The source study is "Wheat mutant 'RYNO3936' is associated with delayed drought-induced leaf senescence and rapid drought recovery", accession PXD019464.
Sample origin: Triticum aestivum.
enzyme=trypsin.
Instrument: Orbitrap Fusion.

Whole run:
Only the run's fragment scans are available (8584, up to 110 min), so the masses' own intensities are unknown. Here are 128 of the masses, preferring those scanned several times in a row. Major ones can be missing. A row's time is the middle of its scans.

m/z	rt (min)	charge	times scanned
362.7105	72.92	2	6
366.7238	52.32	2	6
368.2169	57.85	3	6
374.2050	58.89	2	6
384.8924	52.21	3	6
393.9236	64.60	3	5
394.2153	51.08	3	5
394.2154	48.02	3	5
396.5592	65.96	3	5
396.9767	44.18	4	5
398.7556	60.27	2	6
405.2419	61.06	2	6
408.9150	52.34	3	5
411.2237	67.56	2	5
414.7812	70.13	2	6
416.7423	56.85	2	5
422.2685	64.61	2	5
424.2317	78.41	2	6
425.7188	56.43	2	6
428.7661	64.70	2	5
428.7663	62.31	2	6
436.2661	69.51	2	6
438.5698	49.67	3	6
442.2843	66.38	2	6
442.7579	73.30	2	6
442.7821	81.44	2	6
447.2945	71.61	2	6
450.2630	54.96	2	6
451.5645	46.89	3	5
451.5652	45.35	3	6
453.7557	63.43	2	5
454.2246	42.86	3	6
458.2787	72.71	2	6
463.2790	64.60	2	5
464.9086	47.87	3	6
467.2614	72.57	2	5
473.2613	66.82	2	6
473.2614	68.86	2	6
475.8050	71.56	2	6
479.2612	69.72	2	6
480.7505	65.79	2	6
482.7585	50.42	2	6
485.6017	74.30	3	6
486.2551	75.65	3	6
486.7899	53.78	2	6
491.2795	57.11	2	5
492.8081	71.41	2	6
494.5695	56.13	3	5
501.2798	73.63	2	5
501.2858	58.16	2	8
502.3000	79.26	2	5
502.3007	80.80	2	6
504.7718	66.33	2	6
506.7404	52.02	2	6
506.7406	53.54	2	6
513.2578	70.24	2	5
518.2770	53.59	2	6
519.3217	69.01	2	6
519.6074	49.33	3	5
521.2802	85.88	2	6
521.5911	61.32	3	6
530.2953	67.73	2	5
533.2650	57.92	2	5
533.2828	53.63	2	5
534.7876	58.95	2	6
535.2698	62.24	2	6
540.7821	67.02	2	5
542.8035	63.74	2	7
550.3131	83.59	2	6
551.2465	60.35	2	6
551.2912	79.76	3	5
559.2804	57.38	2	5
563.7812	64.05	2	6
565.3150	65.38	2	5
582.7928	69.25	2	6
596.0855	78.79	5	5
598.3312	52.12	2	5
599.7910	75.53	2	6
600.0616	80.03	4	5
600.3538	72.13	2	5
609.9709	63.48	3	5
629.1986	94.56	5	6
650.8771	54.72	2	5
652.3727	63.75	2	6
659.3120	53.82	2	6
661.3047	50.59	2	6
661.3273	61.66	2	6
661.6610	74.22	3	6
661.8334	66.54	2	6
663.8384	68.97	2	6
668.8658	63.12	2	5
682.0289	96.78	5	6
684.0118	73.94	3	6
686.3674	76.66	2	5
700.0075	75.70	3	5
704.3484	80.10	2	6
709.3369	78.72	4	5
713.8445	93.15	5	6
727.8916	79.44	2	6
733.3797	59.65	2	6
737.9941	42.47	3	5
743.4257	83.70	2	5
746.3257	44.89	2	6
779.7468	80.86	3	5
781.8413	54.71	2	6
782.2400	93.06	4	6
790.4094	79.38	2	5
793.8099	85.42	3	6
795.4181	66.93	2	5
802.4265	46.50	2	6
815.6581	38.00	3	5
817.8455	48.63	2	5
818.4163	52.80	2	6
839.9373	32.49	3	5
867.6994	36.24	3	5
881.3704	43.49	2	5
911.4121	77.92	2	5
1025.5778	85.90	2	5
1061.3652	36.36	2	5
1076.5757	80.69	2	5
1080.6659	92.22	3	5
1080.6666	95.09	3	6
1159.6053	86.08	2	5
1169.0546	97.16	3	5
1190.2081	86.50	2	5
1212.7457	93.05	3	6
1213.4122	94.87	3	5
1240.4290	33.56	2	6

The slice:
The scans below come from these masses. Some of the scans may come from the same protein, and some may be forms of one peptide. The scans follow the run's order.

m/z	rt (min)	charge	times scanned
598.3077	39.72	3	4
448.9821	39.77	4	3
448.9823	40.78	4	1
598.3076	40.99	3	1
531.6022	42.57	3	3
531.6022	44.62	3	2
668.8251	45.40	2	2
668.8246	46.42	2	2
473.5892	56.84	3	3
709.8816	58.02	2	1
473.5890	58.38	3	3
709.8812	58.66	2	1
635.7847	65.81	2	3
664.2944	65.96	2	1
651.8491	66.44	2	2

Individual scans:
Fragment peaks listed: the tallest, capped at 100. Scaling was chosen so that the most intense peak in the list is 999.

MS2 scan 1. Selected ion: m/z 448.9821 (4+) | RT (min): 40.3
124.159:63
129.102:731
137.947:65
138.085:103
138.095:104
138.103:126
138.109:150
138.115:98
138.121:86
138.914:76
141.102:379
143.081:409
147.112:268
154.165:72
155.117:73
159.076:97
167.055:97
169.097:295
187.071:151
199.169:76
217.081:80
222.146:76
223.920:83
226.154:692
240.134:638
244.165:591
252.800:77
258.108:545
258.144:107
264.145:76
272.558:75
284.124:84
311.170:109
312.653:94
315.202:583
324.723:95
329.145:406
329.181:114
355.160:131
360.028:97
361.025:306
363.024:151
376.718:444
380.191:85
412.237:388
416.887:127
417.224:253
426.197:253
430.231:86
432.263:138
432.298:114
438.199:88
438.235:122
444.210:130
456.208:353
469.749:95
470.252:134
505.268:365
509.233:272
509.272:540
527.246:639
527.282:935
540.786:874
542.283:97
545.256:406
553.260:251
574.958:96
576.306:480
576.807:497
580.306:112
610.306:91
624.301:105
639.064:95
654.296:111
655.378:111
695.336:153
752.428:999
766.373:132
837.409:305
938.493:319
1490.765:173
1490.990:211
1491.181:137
Peptide: EKTDAPAAADAPKPDAPK 99%
Ion assignments:
129.102	y1-H2O
141.102	internal AP-CO
143.081	internal AA
147.112	y1
159.076	internal DA-CO
169.097	internal AP
187.071	internal DA
217.081	internal TD
226.154	y2-H2O
240.134	b2-H2O
244.165	y2
258.108	internal AAD
258.144	b2
264.145	y5^2
284.124	internal DAP
311.170	internal APAA
312.653	b6-H2O^2
315.202	y3
329.145	internal AAAD
355.160	internal DAPA
376.718	y7^2
412.237	y8^2
416.887	y13^3
426.197	internal PAAAD
430.231	y4
438.235	internal PKPD
456.208	b4-H2O
469.749	y9^2
505.268	y10^2
509.272	y5-H2O
527.246	b5-H2O
527.282	y5
540.786	y11^2
545.256	b5
576.306	y12^2
576.807	y12^2 M+1
624.301	b6-H2O
655.378	y6
695.336	b7-H2O
752.428	y7
766.373	b8-H2O
837.409	b9-H2O
938.493	y9

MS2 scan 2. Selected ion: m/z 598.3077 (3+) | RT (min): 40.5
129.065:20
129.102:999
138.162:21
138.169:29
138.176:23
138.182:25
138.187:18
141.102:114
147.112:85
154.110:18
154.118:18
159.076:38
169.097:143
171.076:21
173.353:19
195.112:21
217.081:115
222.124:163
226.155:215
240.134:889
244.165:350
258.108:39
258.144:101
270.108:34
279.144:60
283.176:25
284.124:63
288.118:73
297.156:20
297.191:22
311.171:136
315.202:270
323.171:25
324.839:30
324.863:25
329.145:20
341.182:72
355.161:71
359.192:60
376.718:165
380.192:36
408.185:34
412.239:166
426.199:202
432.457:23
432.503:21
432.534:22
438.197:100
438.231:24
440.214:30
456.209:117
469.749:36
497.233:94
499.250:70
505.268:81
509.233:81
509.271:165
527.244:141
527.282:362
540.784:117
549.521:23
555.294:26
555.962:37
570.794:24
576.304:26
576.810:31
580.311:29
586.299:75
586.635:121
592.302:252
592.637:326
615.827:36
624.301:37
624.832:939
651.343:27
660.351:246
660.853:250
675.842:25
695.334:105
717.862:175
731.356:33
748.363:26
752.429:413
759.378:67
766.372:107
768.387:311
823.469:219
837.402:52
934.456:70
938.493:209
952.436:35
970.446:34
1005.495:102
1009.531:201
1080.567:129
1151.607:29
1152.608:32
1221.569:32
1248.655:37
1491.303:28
Same neutral mass as scan 1, at another charge and at about the same time. The peaks in common include that scan's y7, y7^2, y8^2, y9, y9^2, y10^2, y11^2 and y12^2.
Peptide: EKTDAPAAADAPKPDAPK 99%
Ion assignments:
129.102	y1-H2O
141.102	internal AP-CO
147.112	y1
169.097	internal AP
217.081	internal TD
226.155	y2-H2O
240.134	b2-H2O
244.165	y2
258.108	internal AAD
258.144	b2
270.108	internal TDA-H2O
284.124	internal DAP
288.118	internal TDA
297.191	y3-H2O
311.171	internal APAA
315.202	y3
329.145	internal AAAD
341.182	b3-H2O
355.161	internal DAPA
359.192	b3
376.718	y7^2
412.239	y8^2
426.199	internal PAAAD
438.231	internal PKPD
456.209	b4-H2O
469.749	y9^2
497.233	internal PAAADA
505.268	y10^2
509.271	y5-H2O
527.244	b5-H2O
527.282	y5
540.784	y11^2
555.294	y17^3
576.304	y12^2
576.810	y12^2 M+1
592.302	prec-H2O^3
592.637	prec-NH3^3
615.827	y13-H2O^2
624.301	b6-H2O
624.832	y13^2
651.343	y14-H2O^2
660.351	y14^2
660.853	y14^2 M+1
695.334	b7-H2O
717.862	y15^2
752.429	y7
759.378	y16-H2O^2
766.372	b8-H2O
768.387	y16^2
823.469	y8
837.402	b9-H2O
938.493	y9
952.436	b10-H2O
970.446	b10
1009.531	y10
1080.567	y11
1151.607	y12
1152.608	y12 M+1
1248.655	y13

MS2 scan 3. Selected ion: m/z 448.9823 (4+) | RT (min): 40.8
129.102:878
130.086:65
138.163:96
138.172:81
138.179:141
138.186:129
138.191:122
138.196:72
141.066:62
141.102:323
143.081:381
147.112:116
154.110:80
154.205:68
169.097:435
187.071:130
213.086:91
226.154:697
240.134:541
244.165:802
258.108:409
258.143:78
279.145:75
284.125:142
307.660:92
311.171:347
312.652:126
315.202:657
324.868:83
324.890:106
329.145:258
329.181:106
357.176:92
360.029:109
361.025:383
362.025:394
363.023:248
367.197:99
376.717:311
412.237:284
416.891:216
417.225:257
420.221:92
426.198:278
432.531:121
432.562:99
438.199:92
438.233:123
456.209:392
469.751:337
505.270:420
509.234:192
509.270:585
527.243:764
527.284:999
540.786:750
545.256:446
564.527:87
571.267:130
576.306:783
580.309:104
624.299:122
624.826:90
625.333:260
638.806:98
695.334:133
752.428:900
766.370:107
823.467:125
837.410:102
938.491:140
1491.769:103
The same precursor as scan 1. Recurring here: scan 1's y7^2, y8^2, y9, y9^2, y10^2, y11^2, y12^2 and y13^3.
Peptide: EKTDAPAAADAPKPDAPK 99%
Ion assignments:
129.102	y1-H2O
130.086	y1-NH3
141.102	internal AP-CO
143.081	internal AA
147.112	y1
169.097	internal AP
187.071	internal DA
213.086	internal PD
226.154	y2-H2O
240.134	b2-H2O
244.165	y2
258.108	internal AAD
258.143	b2
284.125	internal DAP
311.171	internal APAA
312.652	b6-H2O^2
315.202	y3
329.145	internal AAAD
357.176	b7^2
376.717	y7^2
412.237	y8^2
416.891	y13^3
417.225	y13^3 M+1
426.198	internal PAAAD
438.233	internal PKPD
456.209	b4-H2O
469.751	y9^2
505.270	y10^2
509.270	y5-H2O
527.243	b5-H2O
527.284	y5
540.786	y11^2
545.256	b5
576.306	y12^2
624.299	b6-H2O
624.826	y13^2
695.334	b7-H2O
752.428	y7
766.370	b8-H2O
823.467	y8
837.410	b9-H2O
938.491	y9

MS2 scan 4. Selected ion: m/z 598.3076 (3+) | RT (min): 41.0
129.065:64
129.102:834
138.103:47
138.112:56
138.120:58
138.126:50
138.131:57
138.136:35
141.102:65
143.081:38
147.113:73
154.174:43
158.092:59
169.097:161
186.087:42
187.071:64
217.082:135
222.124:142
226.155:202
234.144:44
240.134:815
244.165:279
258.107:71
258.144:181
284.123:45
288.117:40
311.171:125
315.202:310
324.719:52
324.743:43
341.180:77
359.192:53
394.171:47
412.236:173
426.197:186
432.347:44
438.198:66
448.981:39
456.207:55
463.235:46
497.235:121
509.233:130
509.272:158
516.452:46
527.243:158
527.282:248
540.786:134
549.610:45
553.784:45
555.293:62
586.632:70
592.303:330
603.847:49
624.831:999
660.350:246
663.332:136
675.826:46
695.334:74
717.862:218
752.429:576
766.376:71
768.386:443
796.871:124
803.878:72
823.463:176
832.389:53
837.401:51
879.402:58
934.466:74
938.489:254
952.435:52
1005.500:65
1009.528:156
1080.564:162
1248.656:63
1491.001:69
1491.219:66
Same precursor as scan 2. Shared peaks include that scan's y11, y11^2, y13, y13^2, y14^2, y15^2, y16^2 and y17^3.
Peptide: EKTDAPAAADAPKPDAPK 99%
Ion assignments:
129.102	y1-H2O
141.102	internal AP-CO
143.081	internal AA
147.113	y1
169.097	internal AP
187.071	internal DA
217.082	internal TD
226.155	y2-H2O
240.134	b2-H2O
244.165	y2
258.107	internal AAD
258.144	b2
284.123	internal DAP
288.117	internal TDA
311.171	internal APAA
315.202	y3
341.180	b3-H2O
359.192	b3
412.236	y8^2
426.197	internal PAAAD
456.207	b4-H2O
497.235	internal PAAADA
509.272	y5-H2O
527.243	b5-H2O
527.282	y5
540.786	y11^2
555.293	y17^3
592.303	prec-H2O^3
624.831	y13^2
660.350	y14^2
695.334	b7-H2O
717.862	y15^2
752.429	y7
766.376	b8-H2O
768.386	y16^2
823.463	y8
837.401	b9-H2O
938.489	y9
952.435	b10-H2O
1009.528	y10
1080.564	y11
1248.656	y13

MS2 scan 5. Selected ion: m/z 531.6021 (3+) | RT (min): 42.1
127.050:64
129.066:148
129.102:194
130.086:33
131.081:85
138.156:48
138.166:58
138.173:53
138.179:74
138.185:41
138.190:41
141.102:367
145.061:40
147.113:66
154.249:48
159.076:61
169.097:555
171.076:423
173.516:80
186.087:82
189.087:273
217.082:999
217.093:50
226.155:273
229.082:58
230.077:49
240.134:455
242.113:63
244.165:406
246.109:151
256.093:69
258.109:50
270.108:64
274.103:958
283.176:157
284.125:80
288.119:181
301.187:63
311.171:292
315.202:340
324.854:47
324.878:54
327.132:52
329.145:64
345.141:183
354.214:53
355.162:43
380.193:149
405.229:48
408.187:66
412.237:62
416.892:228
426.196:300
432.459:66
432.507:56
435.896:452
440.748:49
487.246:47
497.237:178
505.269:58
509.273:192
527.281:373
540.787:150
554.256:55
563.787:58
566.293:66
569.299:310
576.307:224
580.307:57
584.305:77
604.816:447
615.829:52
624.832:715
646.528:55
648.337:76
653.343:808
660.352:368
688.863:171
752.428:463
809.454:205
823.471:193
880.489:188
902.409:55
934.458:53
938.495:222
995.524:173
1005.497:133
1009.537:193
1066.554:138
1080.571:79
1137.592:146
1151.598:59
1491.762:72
Relative to scan 1, the neutral mass is about 200.11 Da lighter. The peaks in common include that scan's y5, y7, y8^2, y9, y10^2, y11^2, y12^2 and y13^3. Moved by the same mass: scan 1's b5 to 345.141 (b3 here).
Peptide: (+57.02)-TDAPAAADAPKPDAPK 50%; alternatively TD(+57.02)APAAADAPKPDAPK 20%
Ion assignments under the best match:
129.102	y1-H2O
130.086	y1-NH3
131.081	a1
147.113	y1
159.076	b1
226.155	y2-H2O
240.134	internal APA
244.165	y2
246.109	a2
256.093	b2-H2O
258.109	internal AAD
274.103	b2
284.125	internal DAP
311.171	internal APAA
315.202	y3
327.132	b3-H2O
329.145	internal AAAD
345.141	b3
355.162	internal DAPA
412.237	y8^2
416.892	y13^3
426.196	internal PAAAD
497.237	internal PAAADA
505.269	y10^2
509.273	y5-H2O
527.281	y5
540.787	y11^2
576.307	y12^2
615.829	y13-H2O^2
624.832	y13^2
660.352	y14^2
752.428	y7
823.471	y8
938.495	y9
1009.537	y10
1080.571	y11
1151.598	y12

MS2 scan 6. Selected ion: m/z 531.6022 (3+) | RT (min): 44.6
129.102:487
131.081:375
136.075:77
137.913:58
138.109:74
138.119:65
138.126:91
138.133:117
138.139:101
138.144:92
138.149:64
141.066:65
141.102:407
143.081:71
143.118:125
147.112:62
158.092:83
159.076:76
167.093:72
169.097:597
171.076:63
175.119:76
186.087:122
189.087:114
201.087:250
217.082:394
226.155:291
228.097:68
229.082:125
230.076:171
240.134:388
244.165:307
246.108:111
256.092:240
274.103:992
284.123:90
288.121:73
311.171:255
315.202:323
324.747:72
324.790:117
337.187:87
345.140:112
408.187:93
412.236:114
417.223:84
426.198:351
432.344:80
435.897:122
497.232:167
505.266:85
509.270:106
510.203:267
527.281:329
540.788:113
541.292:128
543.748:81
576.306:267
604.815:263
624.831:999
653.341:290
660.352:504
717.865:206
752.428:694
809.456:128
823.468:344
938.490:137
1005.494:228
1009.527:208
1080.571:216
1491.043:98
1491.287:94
Relative to scan 1, the neutral mass is about 200.11 Da lighter. The peaks in common include scan 1's y3, y5, y7, y8^2, y9, y10^2, y11^2 and y12^2. Shifted by that mass: scan 1's b5 to 345.140 (b3 here).
Peptide: (+57.02)-TDAPAAADAPKPDAPK 70%
Ion assignments:
129.102	y1-H2O
131.081	a1
141.102	internal AP-CO
143.081	internal AA
147.112	y1
159.076	b1
169.097	internal AP
226.155	y2-H2O
240.134	internal APA
244.165	y2
246.108	a2
256.092	b2-H2O
274.103	b2
284.123	internal DAP
311.171	internal APAA
315.202	y3
345.140	b3
412.236	y8^2
426.198	internal PAAAD
497.232	internal PAAADA
505.266	y10^2
509.270	y5-H2O
527.281	y5
540.788	y11^2
541.292	y11^2 M+1
576.306	y12^2
624.831	y13^2
660.352	y14^2
717.865	y15^2
752.428	y7
823.468	y8
938.490	y9
1009.527	y10
1080.571	y11

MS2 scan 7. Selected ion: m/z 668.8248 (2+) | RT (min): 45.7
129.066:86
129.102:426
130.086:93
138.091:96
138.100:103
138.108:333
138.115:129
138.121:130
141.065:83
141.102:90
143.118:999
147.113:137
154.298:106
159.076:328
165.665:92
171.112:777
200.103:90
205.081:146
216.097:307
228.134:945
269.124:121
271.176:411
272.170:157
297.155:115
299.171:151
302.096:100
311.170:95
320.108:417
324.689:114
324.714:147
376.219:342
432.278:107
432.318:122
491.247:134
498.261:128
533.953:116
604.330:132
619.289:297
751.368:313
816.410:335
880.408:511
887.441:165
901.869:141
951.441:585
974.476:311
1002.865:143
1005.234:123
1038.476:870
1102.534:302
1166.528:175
Peptide: VAGASAEM(+15.99)LDSAAK 99%
Ion assignments:
129.066	internal AG
129.102	y1-H2O
130.086	y1-NH3
141.065	internal AS-H2O
143.118	a2
147.113	y1
159.076	internal AS
171.112	b2
200.103	internal AGA
216.097	internal GAS
228.134	b3
271.176	y3-H2O
299.171	b4
376.219	y4
491.247	y5
604.330	y6
619.289	y13^2
751.368	y7
816.410	y8-CH4SO
880.408	y8
887.441	y9-CH4SO
951.441	y9
974.476	y10-CH4SO
1038.476	y10
1102.534	y12-CH4SO
1166.528	y12

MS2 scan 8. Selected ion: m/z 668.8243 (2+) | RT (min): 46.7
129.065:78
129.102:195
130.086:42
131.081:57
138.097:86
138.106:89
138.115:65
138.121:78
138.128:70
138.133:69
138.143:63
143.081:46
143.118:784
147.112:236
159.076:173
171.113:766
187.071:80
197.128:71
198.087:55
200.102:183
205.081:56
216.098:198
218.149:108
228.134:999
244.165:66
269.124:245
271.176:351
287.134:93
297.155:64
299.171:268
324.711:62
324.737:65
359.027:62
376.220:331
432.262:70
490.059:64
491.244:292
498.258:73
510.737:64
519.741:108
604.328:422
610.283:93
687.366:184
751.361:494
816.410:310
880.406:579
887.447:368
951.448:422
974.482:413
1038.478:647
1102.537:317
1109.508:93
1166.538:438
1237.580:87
Same precursor as scan 7. Shared peaks include scan 7's y4, y5, y6, y7, y8, y9, y10 and y12.
Peptide: VAGASAEM(+15.99)LDSAAK 99%
Ion assignments:
129.065	internal AG
129.102	y1-H2O
130.086	y1-NH3
131.081	internal AS-CO
143.081	internal AA
143.118	a2
147.112	y1
159.076	internal AS
171.113	b2
198.087	internal GAS-H2O
200.102	internal AGA
216.098	internal GAS
218.149	y2
228.134	b3
271.176	y3-H2O
287.134	internal AGAS
299.171	b4
376.220	y4
491.244	y5
510.737	y10-H2O^2
519.741	y10^2
604.328	y6
610.283	y13-H2O^2
687.366	y7-CH4SO
751.361	y7
816.410	y8-CH4SO
880.406	y8
887.447	y9-CH4SO
951.448	y9
974.482	y10-CH4SO
1038.478	y10
1102.537	y12-CH4SO
1109.508	y11
1166.538	y12
1237.580	y13

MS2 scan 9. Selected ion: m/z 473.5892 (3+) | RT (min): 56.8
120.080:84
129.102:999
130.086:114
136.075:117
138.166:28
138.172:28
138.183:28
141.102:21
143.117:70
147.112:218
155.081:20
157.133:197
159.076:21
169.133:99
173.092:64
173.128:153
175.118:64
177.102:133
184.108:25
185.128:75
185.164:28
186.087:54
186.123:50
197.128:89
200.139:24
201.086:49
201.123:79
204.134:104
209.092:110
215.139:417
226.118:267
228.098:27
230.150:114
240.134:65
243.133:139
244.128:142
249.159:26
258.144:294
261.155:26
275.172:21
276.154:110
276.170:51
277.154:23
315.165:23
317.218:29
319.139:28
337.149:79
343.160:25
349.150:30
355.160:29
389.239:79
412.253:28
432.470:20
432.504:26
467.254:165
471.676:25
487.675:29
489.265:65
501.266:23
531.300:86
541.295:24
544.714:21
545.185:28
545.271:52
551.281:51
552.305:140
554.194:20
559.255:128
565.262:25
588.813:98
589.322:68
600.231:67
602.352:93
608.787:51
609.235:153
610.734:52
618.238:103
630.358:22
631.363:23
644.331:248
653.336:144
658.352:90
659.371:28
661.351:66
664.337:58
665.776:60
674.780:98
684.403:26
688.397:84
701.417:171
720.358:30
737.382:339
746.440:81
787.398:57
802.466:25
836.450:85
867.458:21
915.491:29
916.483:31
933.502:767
Peptide: LEDKPVGQYLEK 99%
Ion assignments:
129.102	y1-H2O
130.086	y1-NH3
136.075	imm. Y
147.112	y1
215.139	a2
243.133	b2
258.144	y2-H2O
276.154	y2
349.150	internal GQY
389.239	y3
467.254	y8^2
531.300	y9^2
545.271	internal PVGQY
552.305	y4
588.813	y10^2
644.331	y11-H2O^2
653.336	y11^2
658.352	internal PVGQYL
720.358	y6-NH3
737.382	y6
836.450	y7
867.458	b8
915.491	y8-H2O
916.483	y8-NH3
933.502	y8

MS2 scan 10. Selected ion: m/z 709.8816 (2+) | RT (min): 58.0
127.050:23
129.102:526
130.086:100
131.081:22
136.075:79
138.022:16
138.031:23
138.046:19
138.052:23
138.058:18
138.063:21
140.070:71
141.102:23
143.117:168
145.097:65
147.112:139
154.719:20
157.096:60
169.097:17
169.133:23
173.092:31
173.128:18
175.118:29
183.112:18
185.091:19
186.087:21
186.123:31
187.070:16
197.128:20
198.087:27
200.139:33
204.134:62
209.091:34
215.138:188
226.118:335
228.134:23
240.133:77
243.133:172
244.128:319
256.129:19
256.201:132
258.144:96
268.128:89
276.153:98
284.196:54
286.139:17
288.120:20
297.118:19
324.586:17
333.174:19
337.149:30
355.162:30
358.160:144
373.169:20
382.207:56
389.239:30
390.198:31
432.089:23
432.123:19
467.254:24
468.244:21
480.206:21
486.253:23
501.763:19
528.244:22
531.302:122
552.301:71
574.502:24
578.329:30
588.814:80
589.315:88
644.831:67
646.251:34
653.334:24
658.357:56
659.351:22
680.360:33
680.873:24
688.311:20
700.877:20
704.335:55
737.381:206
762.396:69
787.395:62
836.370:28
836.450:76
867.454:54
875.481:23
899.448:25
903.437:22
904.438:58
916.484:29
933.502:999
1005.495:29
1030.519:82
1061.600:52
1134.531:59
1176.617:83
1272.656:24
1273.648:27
Same neutral mass as scan 9, at another charge. Shared peaks include that scan's y4, y6, y7, y8, y8^2, y9^2, y10^2 and y11^2.
Peptide: LEDKPVGQYLEK 99%
Ion assignments:
129.102	y1-H2O
130.086	y1-NH3
136.075	imm. Y
147.112	y1
157.096	internal VG
169.133	internal PV-CO
186.087	internal GQ
197.128	internal PV
215.138	a2
243.133	b2
244.128	internal DK
258.144	y2-H2O
276.153	y2
333.174	b6-NH3^2
355.162	internal EDK-H2O
358.160	b3
373.169	internal EDK
382.207	internal PVGQ
389.239	y3
467.254	y8^2
468.244	b4-H2O
486.253	b4
531.302	y9^2
552.301	y4
588.814	y10^2
589.315	y10^2 M+1
653.334	y11^2
658.357	internal PVGQYL
680.360	y5
700.877	prec-H2O^2
737.381	y6
836.450	y7
867.454	b8
933.502	y8
1030.519	b9
1061.600	y9
1176.617	y10

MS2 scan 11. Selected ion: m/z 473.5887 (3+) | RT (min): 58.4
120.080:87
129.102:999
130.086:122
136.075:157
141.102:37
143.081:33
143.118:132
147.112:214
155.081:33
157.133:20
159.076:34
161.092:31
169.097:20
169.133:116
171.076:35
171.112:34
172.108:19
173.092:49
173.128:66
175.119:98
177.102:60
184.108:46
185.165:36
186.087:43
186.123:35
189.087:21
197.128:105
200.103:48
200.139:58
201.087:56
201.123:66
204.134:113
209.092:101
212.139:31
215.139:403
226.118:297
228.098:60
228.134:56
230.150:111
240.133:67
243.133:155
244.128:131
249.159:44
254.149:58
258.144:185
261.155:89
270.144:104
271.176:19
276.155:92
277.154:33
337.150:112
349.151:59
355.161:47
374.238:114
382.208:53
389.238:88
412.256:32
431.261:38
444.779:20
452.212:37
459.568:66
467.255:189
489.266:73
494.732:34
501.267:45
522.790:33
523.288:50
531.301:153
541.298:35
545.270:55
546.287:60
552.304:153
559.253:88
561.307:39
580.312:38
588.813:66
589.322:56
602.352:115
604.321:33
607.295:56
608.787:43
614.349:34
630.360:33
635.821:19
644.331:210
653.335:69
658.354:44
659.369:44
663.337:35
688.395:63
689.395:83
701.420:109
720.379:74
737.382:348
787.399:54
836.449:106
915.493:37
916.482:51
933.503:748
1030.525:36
Same precursor as scan 9, but 2 min later. Shared peaks include scan 9's y4, y6, y7, y8, y8^2, y9^2, y10^2 and y11^2.
Peptide: LEDKPVGQYLEK 99%
Ion assignments:
129.102	y1-H2O
130.086	y1-NH3
136.075	imm. Y
147.112	y1
215.139	a2
243.133	b2
254.149	internal PVG
258.144	y2-H2O
276.155	y2
349.151	internal GQY
382.208	internal PVGQ
389.238	y3
467.255	y8^2
522.790	y9-NH3^2
531.301	y9^2
545.270	internal PVGQY
552.304	y4
588.813	y10^2
644.331	y11-H2O^2
653.335	y11^2
658.354	internal PVGQYL
663.337	y5-NH3
737.382	y6
836.449	y7
915.493	y8-H2O
916.482	y8-NH3
933.503	y8
1030.525	b9

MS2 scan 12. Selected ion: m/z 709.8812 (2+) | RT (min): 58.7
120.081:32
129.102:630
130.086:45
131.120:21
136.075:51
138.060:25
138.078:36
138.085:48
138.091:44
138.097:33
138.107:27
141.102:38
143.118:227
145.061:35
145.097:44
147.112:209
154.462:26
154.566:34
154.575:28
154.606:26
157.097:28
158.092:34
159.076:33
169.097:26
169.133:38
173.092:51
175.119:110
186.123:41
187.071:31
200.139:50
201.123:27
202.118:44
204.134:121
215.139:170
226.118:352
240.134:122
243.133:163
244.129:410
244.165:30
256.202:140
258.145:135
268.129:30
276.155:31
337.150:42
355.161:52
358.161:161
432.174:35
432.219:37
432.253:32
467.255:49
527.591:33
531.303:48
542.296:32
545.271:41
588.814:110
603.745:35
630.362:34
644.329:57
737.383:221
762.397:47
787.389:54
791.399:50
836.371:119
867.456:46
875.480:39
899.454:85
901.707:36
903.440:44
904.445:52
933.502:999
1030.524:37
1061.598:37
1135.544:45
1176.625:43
Same precursor as scan 10. The peaks in common include scan 10's y2, y6, y8, y8^2, y9, y9^2, y10 and y10^2.
Peptide: LEDKPVGQYLEK 99%
Ion assignments:
129.102	y1-H2O
130.086	y1-NH3
136.075	imm. Y
147.112	y1
215.139	a2
243.133	b2
258.145	y2-H2O
276.155	y2
358.161	b3
467.255	y8^2
531.303	y9^2
545.271	internal PVGQY
588.814	y10^2
644.329	y11-H2O^2
737.383	y6
867.456	b8
933.502	y8
1030.524	b9
1061.598	y9
1176.625	y10

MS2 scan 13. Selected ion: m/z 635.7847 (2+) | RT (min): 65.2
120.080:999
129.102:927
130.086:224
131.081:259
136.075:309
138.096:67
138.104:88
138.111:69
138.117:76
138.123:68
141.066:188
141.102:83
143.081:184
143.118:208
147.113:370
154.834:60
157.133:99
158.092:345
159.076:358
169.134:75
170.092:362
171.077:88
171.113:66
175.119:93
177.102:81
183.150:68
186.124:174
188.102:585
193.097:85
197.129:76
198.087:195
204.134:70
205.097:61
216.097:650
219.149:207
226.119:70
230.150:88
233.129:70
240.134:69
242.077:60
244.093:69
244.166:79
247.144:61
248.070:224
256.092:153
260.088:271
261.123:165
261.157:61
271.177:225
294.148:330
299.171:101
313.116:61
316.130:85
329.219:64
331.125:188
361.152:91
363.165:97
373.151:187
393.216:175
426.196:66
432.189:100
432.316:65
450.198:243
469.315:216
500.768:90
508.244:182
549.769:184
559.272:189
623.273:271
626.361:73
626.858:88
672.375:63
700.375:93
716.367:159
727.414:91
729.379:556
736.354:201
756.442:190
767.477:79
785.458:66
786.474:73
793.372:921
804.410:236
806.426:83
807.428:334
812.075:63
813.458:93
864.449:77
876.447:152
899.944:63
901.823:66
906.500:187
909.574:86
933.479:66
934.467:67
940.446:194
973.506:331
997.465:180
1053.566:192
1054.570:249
Peptide: ASDGFGLDDVM(+15.99)K 99%
Ion assignments:
120.080	imm. F
129.102	y1-H2O
130.086	y1-NH3
131.081	a2
141.066	b2-H2O
147.113	y1
159.076	b2
230.150	y2-CH4SO
242.077	internal SDG-H2O
256.092	b3-H2O
260.088	internal SDG
294.148	y2
313.116	b4-H2O
329.219	y3-CH4SO
331.125	b4
393.216	y3
508.244	y4
559.272	y5-CH4SO
623.273	y5
729.379	y7-CH4SO
736.354	y6
793.372	y7
876.447	y8-CH4SO
940.446	y8
997.465	y9

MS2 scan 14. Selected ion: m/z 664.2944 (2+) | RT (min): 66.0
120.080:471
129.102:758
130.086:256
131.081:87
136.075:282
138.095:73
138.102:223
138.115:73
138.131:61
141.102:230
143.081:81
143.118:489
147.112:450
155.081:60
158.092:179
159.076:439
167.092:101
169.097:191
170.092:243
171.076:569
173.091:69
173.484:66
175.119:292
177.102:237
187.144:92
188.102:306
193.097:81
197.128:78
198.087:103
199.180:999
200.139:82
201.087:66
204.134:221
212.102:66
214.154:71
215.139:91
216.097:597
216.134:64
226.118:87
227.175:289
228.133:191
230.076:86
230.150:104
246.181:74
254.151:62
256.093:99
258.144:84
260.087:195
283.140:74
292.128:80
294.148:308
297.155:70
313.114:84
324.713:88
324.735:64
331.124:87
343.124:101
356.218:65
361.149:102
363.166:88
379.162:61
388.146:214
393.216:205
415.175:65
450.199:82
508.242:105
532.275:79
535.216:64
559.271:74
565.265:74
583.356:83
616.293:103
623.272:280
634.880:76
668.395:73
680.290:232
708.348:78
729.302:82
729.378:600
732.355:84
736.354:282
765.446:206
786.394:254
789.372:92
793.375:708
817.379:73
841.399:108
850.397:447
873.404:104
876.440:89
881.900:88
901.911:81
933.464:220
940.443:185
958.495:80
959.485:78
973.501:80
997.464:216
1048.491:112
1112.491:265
Against scan 13, this peptide measures about 57.02 Da heavier. Shared peaks include that scan's y2, y3, y4, y5, y6, y7, y8 and y9. Moved by the same mass: that scan's b2 to 216.097, b4 to 388.146.
Peptide: (+57.02)-ASDGFGLDDVM(+15.99)K 70%
Ion assignments:
120.080	imm. F
129.102	y1-H2O
130.086	y1-NH3
147.112	y1
188.102	a2
198.087	b2-H2O
216.097	b2
230.150	y2-CH4SO
260.087	internal SDG
294.148	y2
313.114	b3-H2O
331.124	b3
388.146	b4
393.216	y3
508.242	y4
535.216	b5
559.271	y5-CH4SO
623.272	y5
729.378	y7-CH4SO
736.354	y6
793.375	y7
876.440	y8-CH4SO
933.464	y9-CH4SO
940.443	y8
997.464	y9
1048.491	y10-CH4SO
1112.491	y10

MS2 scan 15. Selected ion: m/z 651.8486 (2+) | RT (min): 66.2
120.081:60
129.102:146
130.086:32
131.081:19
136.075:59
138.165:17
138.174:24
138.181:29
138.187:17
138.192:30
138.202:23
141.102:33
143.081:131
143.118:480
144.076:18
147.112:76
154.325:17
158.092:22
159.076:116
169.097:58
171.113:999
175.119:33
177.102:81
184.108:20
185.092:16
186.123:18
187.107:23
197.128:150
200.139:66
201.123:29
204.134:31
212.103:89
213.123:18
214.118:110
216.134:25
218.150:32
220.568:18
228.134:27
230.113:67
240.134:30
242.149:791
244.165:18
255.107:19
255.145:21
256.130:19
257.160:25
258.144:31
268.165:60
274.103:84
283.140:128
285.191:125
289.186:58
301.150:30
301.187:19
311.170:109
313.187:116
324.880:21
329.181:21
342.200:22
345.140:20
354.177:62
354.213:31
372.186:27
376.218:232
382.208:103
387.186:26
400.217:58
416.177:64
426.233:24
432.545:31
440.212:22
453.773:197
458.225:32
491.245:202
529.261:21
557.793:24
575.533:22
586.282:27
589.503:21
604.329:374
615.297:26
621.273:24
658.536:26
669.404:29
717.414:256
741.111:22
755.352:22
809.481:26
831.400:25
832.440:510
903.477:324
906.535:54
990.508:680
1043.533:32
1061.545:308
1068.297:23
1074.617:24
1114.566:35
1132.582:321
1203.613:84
Peptide: VAAASADILDSAAK 99%
Ion assignments:
129.102	y1-H2O
130.086	y1-NH3
131.081	internal AS-CO
143.081	internal AA
143.118	a2
147.112	y1
159.076	internal AS
171.113	b2
200.139	y2-H2O
201.123	y2-NH3
212.103	internal AAS-H2O
214.118	internal AAA
218.150	y2
230.113	internal AAS
242.149	b3
274.103	internal SAD
285.191	a4
289.186	y3
301.150	internal AAAS
313.187	b4
342.200	internal DIL
345.140	internal ASAD
376.218	y4
382.208	b5-H2O
387.186	internal SADI
400.217	b5
491.245	y5
557.793	y12-H2O^2
586.282	b7
604.329	y6
717.414	y7
832.440	y8
903.477	y9
990.508	y10
1043.533	y11-H2O
1061.545	y11
1114.566	y12-H2O
1132.582	y12
1203.613	y13

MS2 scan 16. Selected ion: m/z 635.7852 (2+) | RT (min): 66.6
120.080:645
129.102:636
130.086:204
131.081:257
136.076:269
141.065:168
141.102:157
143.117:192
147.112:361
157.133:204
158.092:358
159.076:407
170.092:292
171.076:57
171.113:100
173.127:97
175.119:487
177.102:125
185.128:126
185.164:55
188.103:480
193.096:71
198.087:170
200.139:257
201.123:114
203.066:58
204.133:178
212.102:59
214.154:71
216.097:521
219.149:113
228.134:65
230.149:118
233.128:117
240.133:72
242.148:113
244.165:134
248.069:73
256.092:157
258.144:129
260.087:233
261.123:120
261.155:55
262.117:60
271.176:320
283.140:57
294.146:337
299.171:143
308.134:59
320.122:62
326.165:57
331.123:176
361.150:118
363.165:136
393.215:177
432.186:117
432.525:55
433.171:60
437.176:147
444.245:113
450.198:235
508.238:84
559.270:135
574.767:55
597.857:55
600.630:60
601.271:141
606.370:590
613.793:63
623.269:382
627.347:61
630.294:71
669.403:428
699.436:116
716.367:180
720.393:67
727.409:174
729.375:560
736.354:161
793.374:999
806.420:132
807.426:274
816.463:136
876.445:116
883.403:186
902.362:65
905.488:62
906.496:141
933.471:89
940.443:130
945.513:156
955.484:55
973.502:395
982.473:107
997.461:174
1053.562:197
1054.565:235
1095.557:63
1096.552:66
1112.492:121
Same precursor as scan 13. The peaks in common include that scan's y2, y3, y4, y5, y6, y7, y8 and y9.
Peptide: ASDGFGLDDVM(+15.99)K 99%
Ion assignments:
120.080	imm. F
129.102	y1-H2O
130.086	y1-NH3
131.081	a2
141.065	b2-H2O
147.112	y1
159.076	b2
230.149	y2-CH4SO
256.092	b3-H2O
260.087	internal SDG
262.117	internal GFG
294.146	y2
320.122	internal DGF
331.123	b4
393.215	y3
444.245	y4-CH4SO
508.238	y4
559.270	y5-CH4SO
623.269	y5
630.294	b7-H2O
729.375	y7-CH4SO
736.354	y6
793.374	y7
876.445	y8-CH4SO
933.471	y9-CH4SO
940.443	y8
997.461	y9
1112.492	y10

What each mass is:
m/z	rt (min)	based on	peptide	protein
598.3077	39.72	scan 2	EKTDAPAAADAPKPDAPK	WCI16
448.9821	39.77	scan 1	EKTDAPAAADAPKPDAPK	WCI16
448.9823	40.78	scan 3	EKTDAPAAADAPKPDAPK	WCI16
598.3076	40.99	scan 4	EKTDAPAAADAPKPDAPK	WCI16
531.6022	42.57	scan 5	(+57.02)-TDAPAAADAPKPDAPK (uncertain)	WCI16, if the peptide is right
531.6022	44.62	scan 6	(+57.02)-TDAPAAADAPKPDAPK (uncertain)	WCI16, if the peptide is right
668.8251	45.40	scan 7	VAGASAEM(+15.99)LDSAAK	a variant or close relative of WCI16
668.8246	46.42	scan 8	VAGASAEM(+15.99)LDSAAK	a variant or close relative of WCI16
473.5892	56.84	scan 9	LEDKPVGQYLEK	WCI16
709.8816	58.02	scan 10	LEDKPVGQYLEK	WCI16
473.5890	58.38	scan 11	LEDKPVGQYLEK	WCI16
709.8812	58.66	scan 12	LEDKPVGQYLEK	WCI16
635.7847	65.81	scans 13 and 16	ASDGFGLDDVM(+15.99)K	a variant or close relative of WCI16
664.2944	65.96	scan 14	(+57.02)-ASDGFGLDDVM(+15.99)K (uncertain)	a variant or close relative of WCI16, if the peptide is right
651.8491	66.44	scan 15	VAAASADILDSAAK	WCI16

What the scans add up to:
- Scans 1, 2, 3, 4, 7, 8, 9, 10, 11, 12, 13, 15 and 16: 5 peptides of Cold induced 16 (WCI16, A0A9R1FWH6) or of its close relatives. Scans 5, 6 and 14 may belong here too.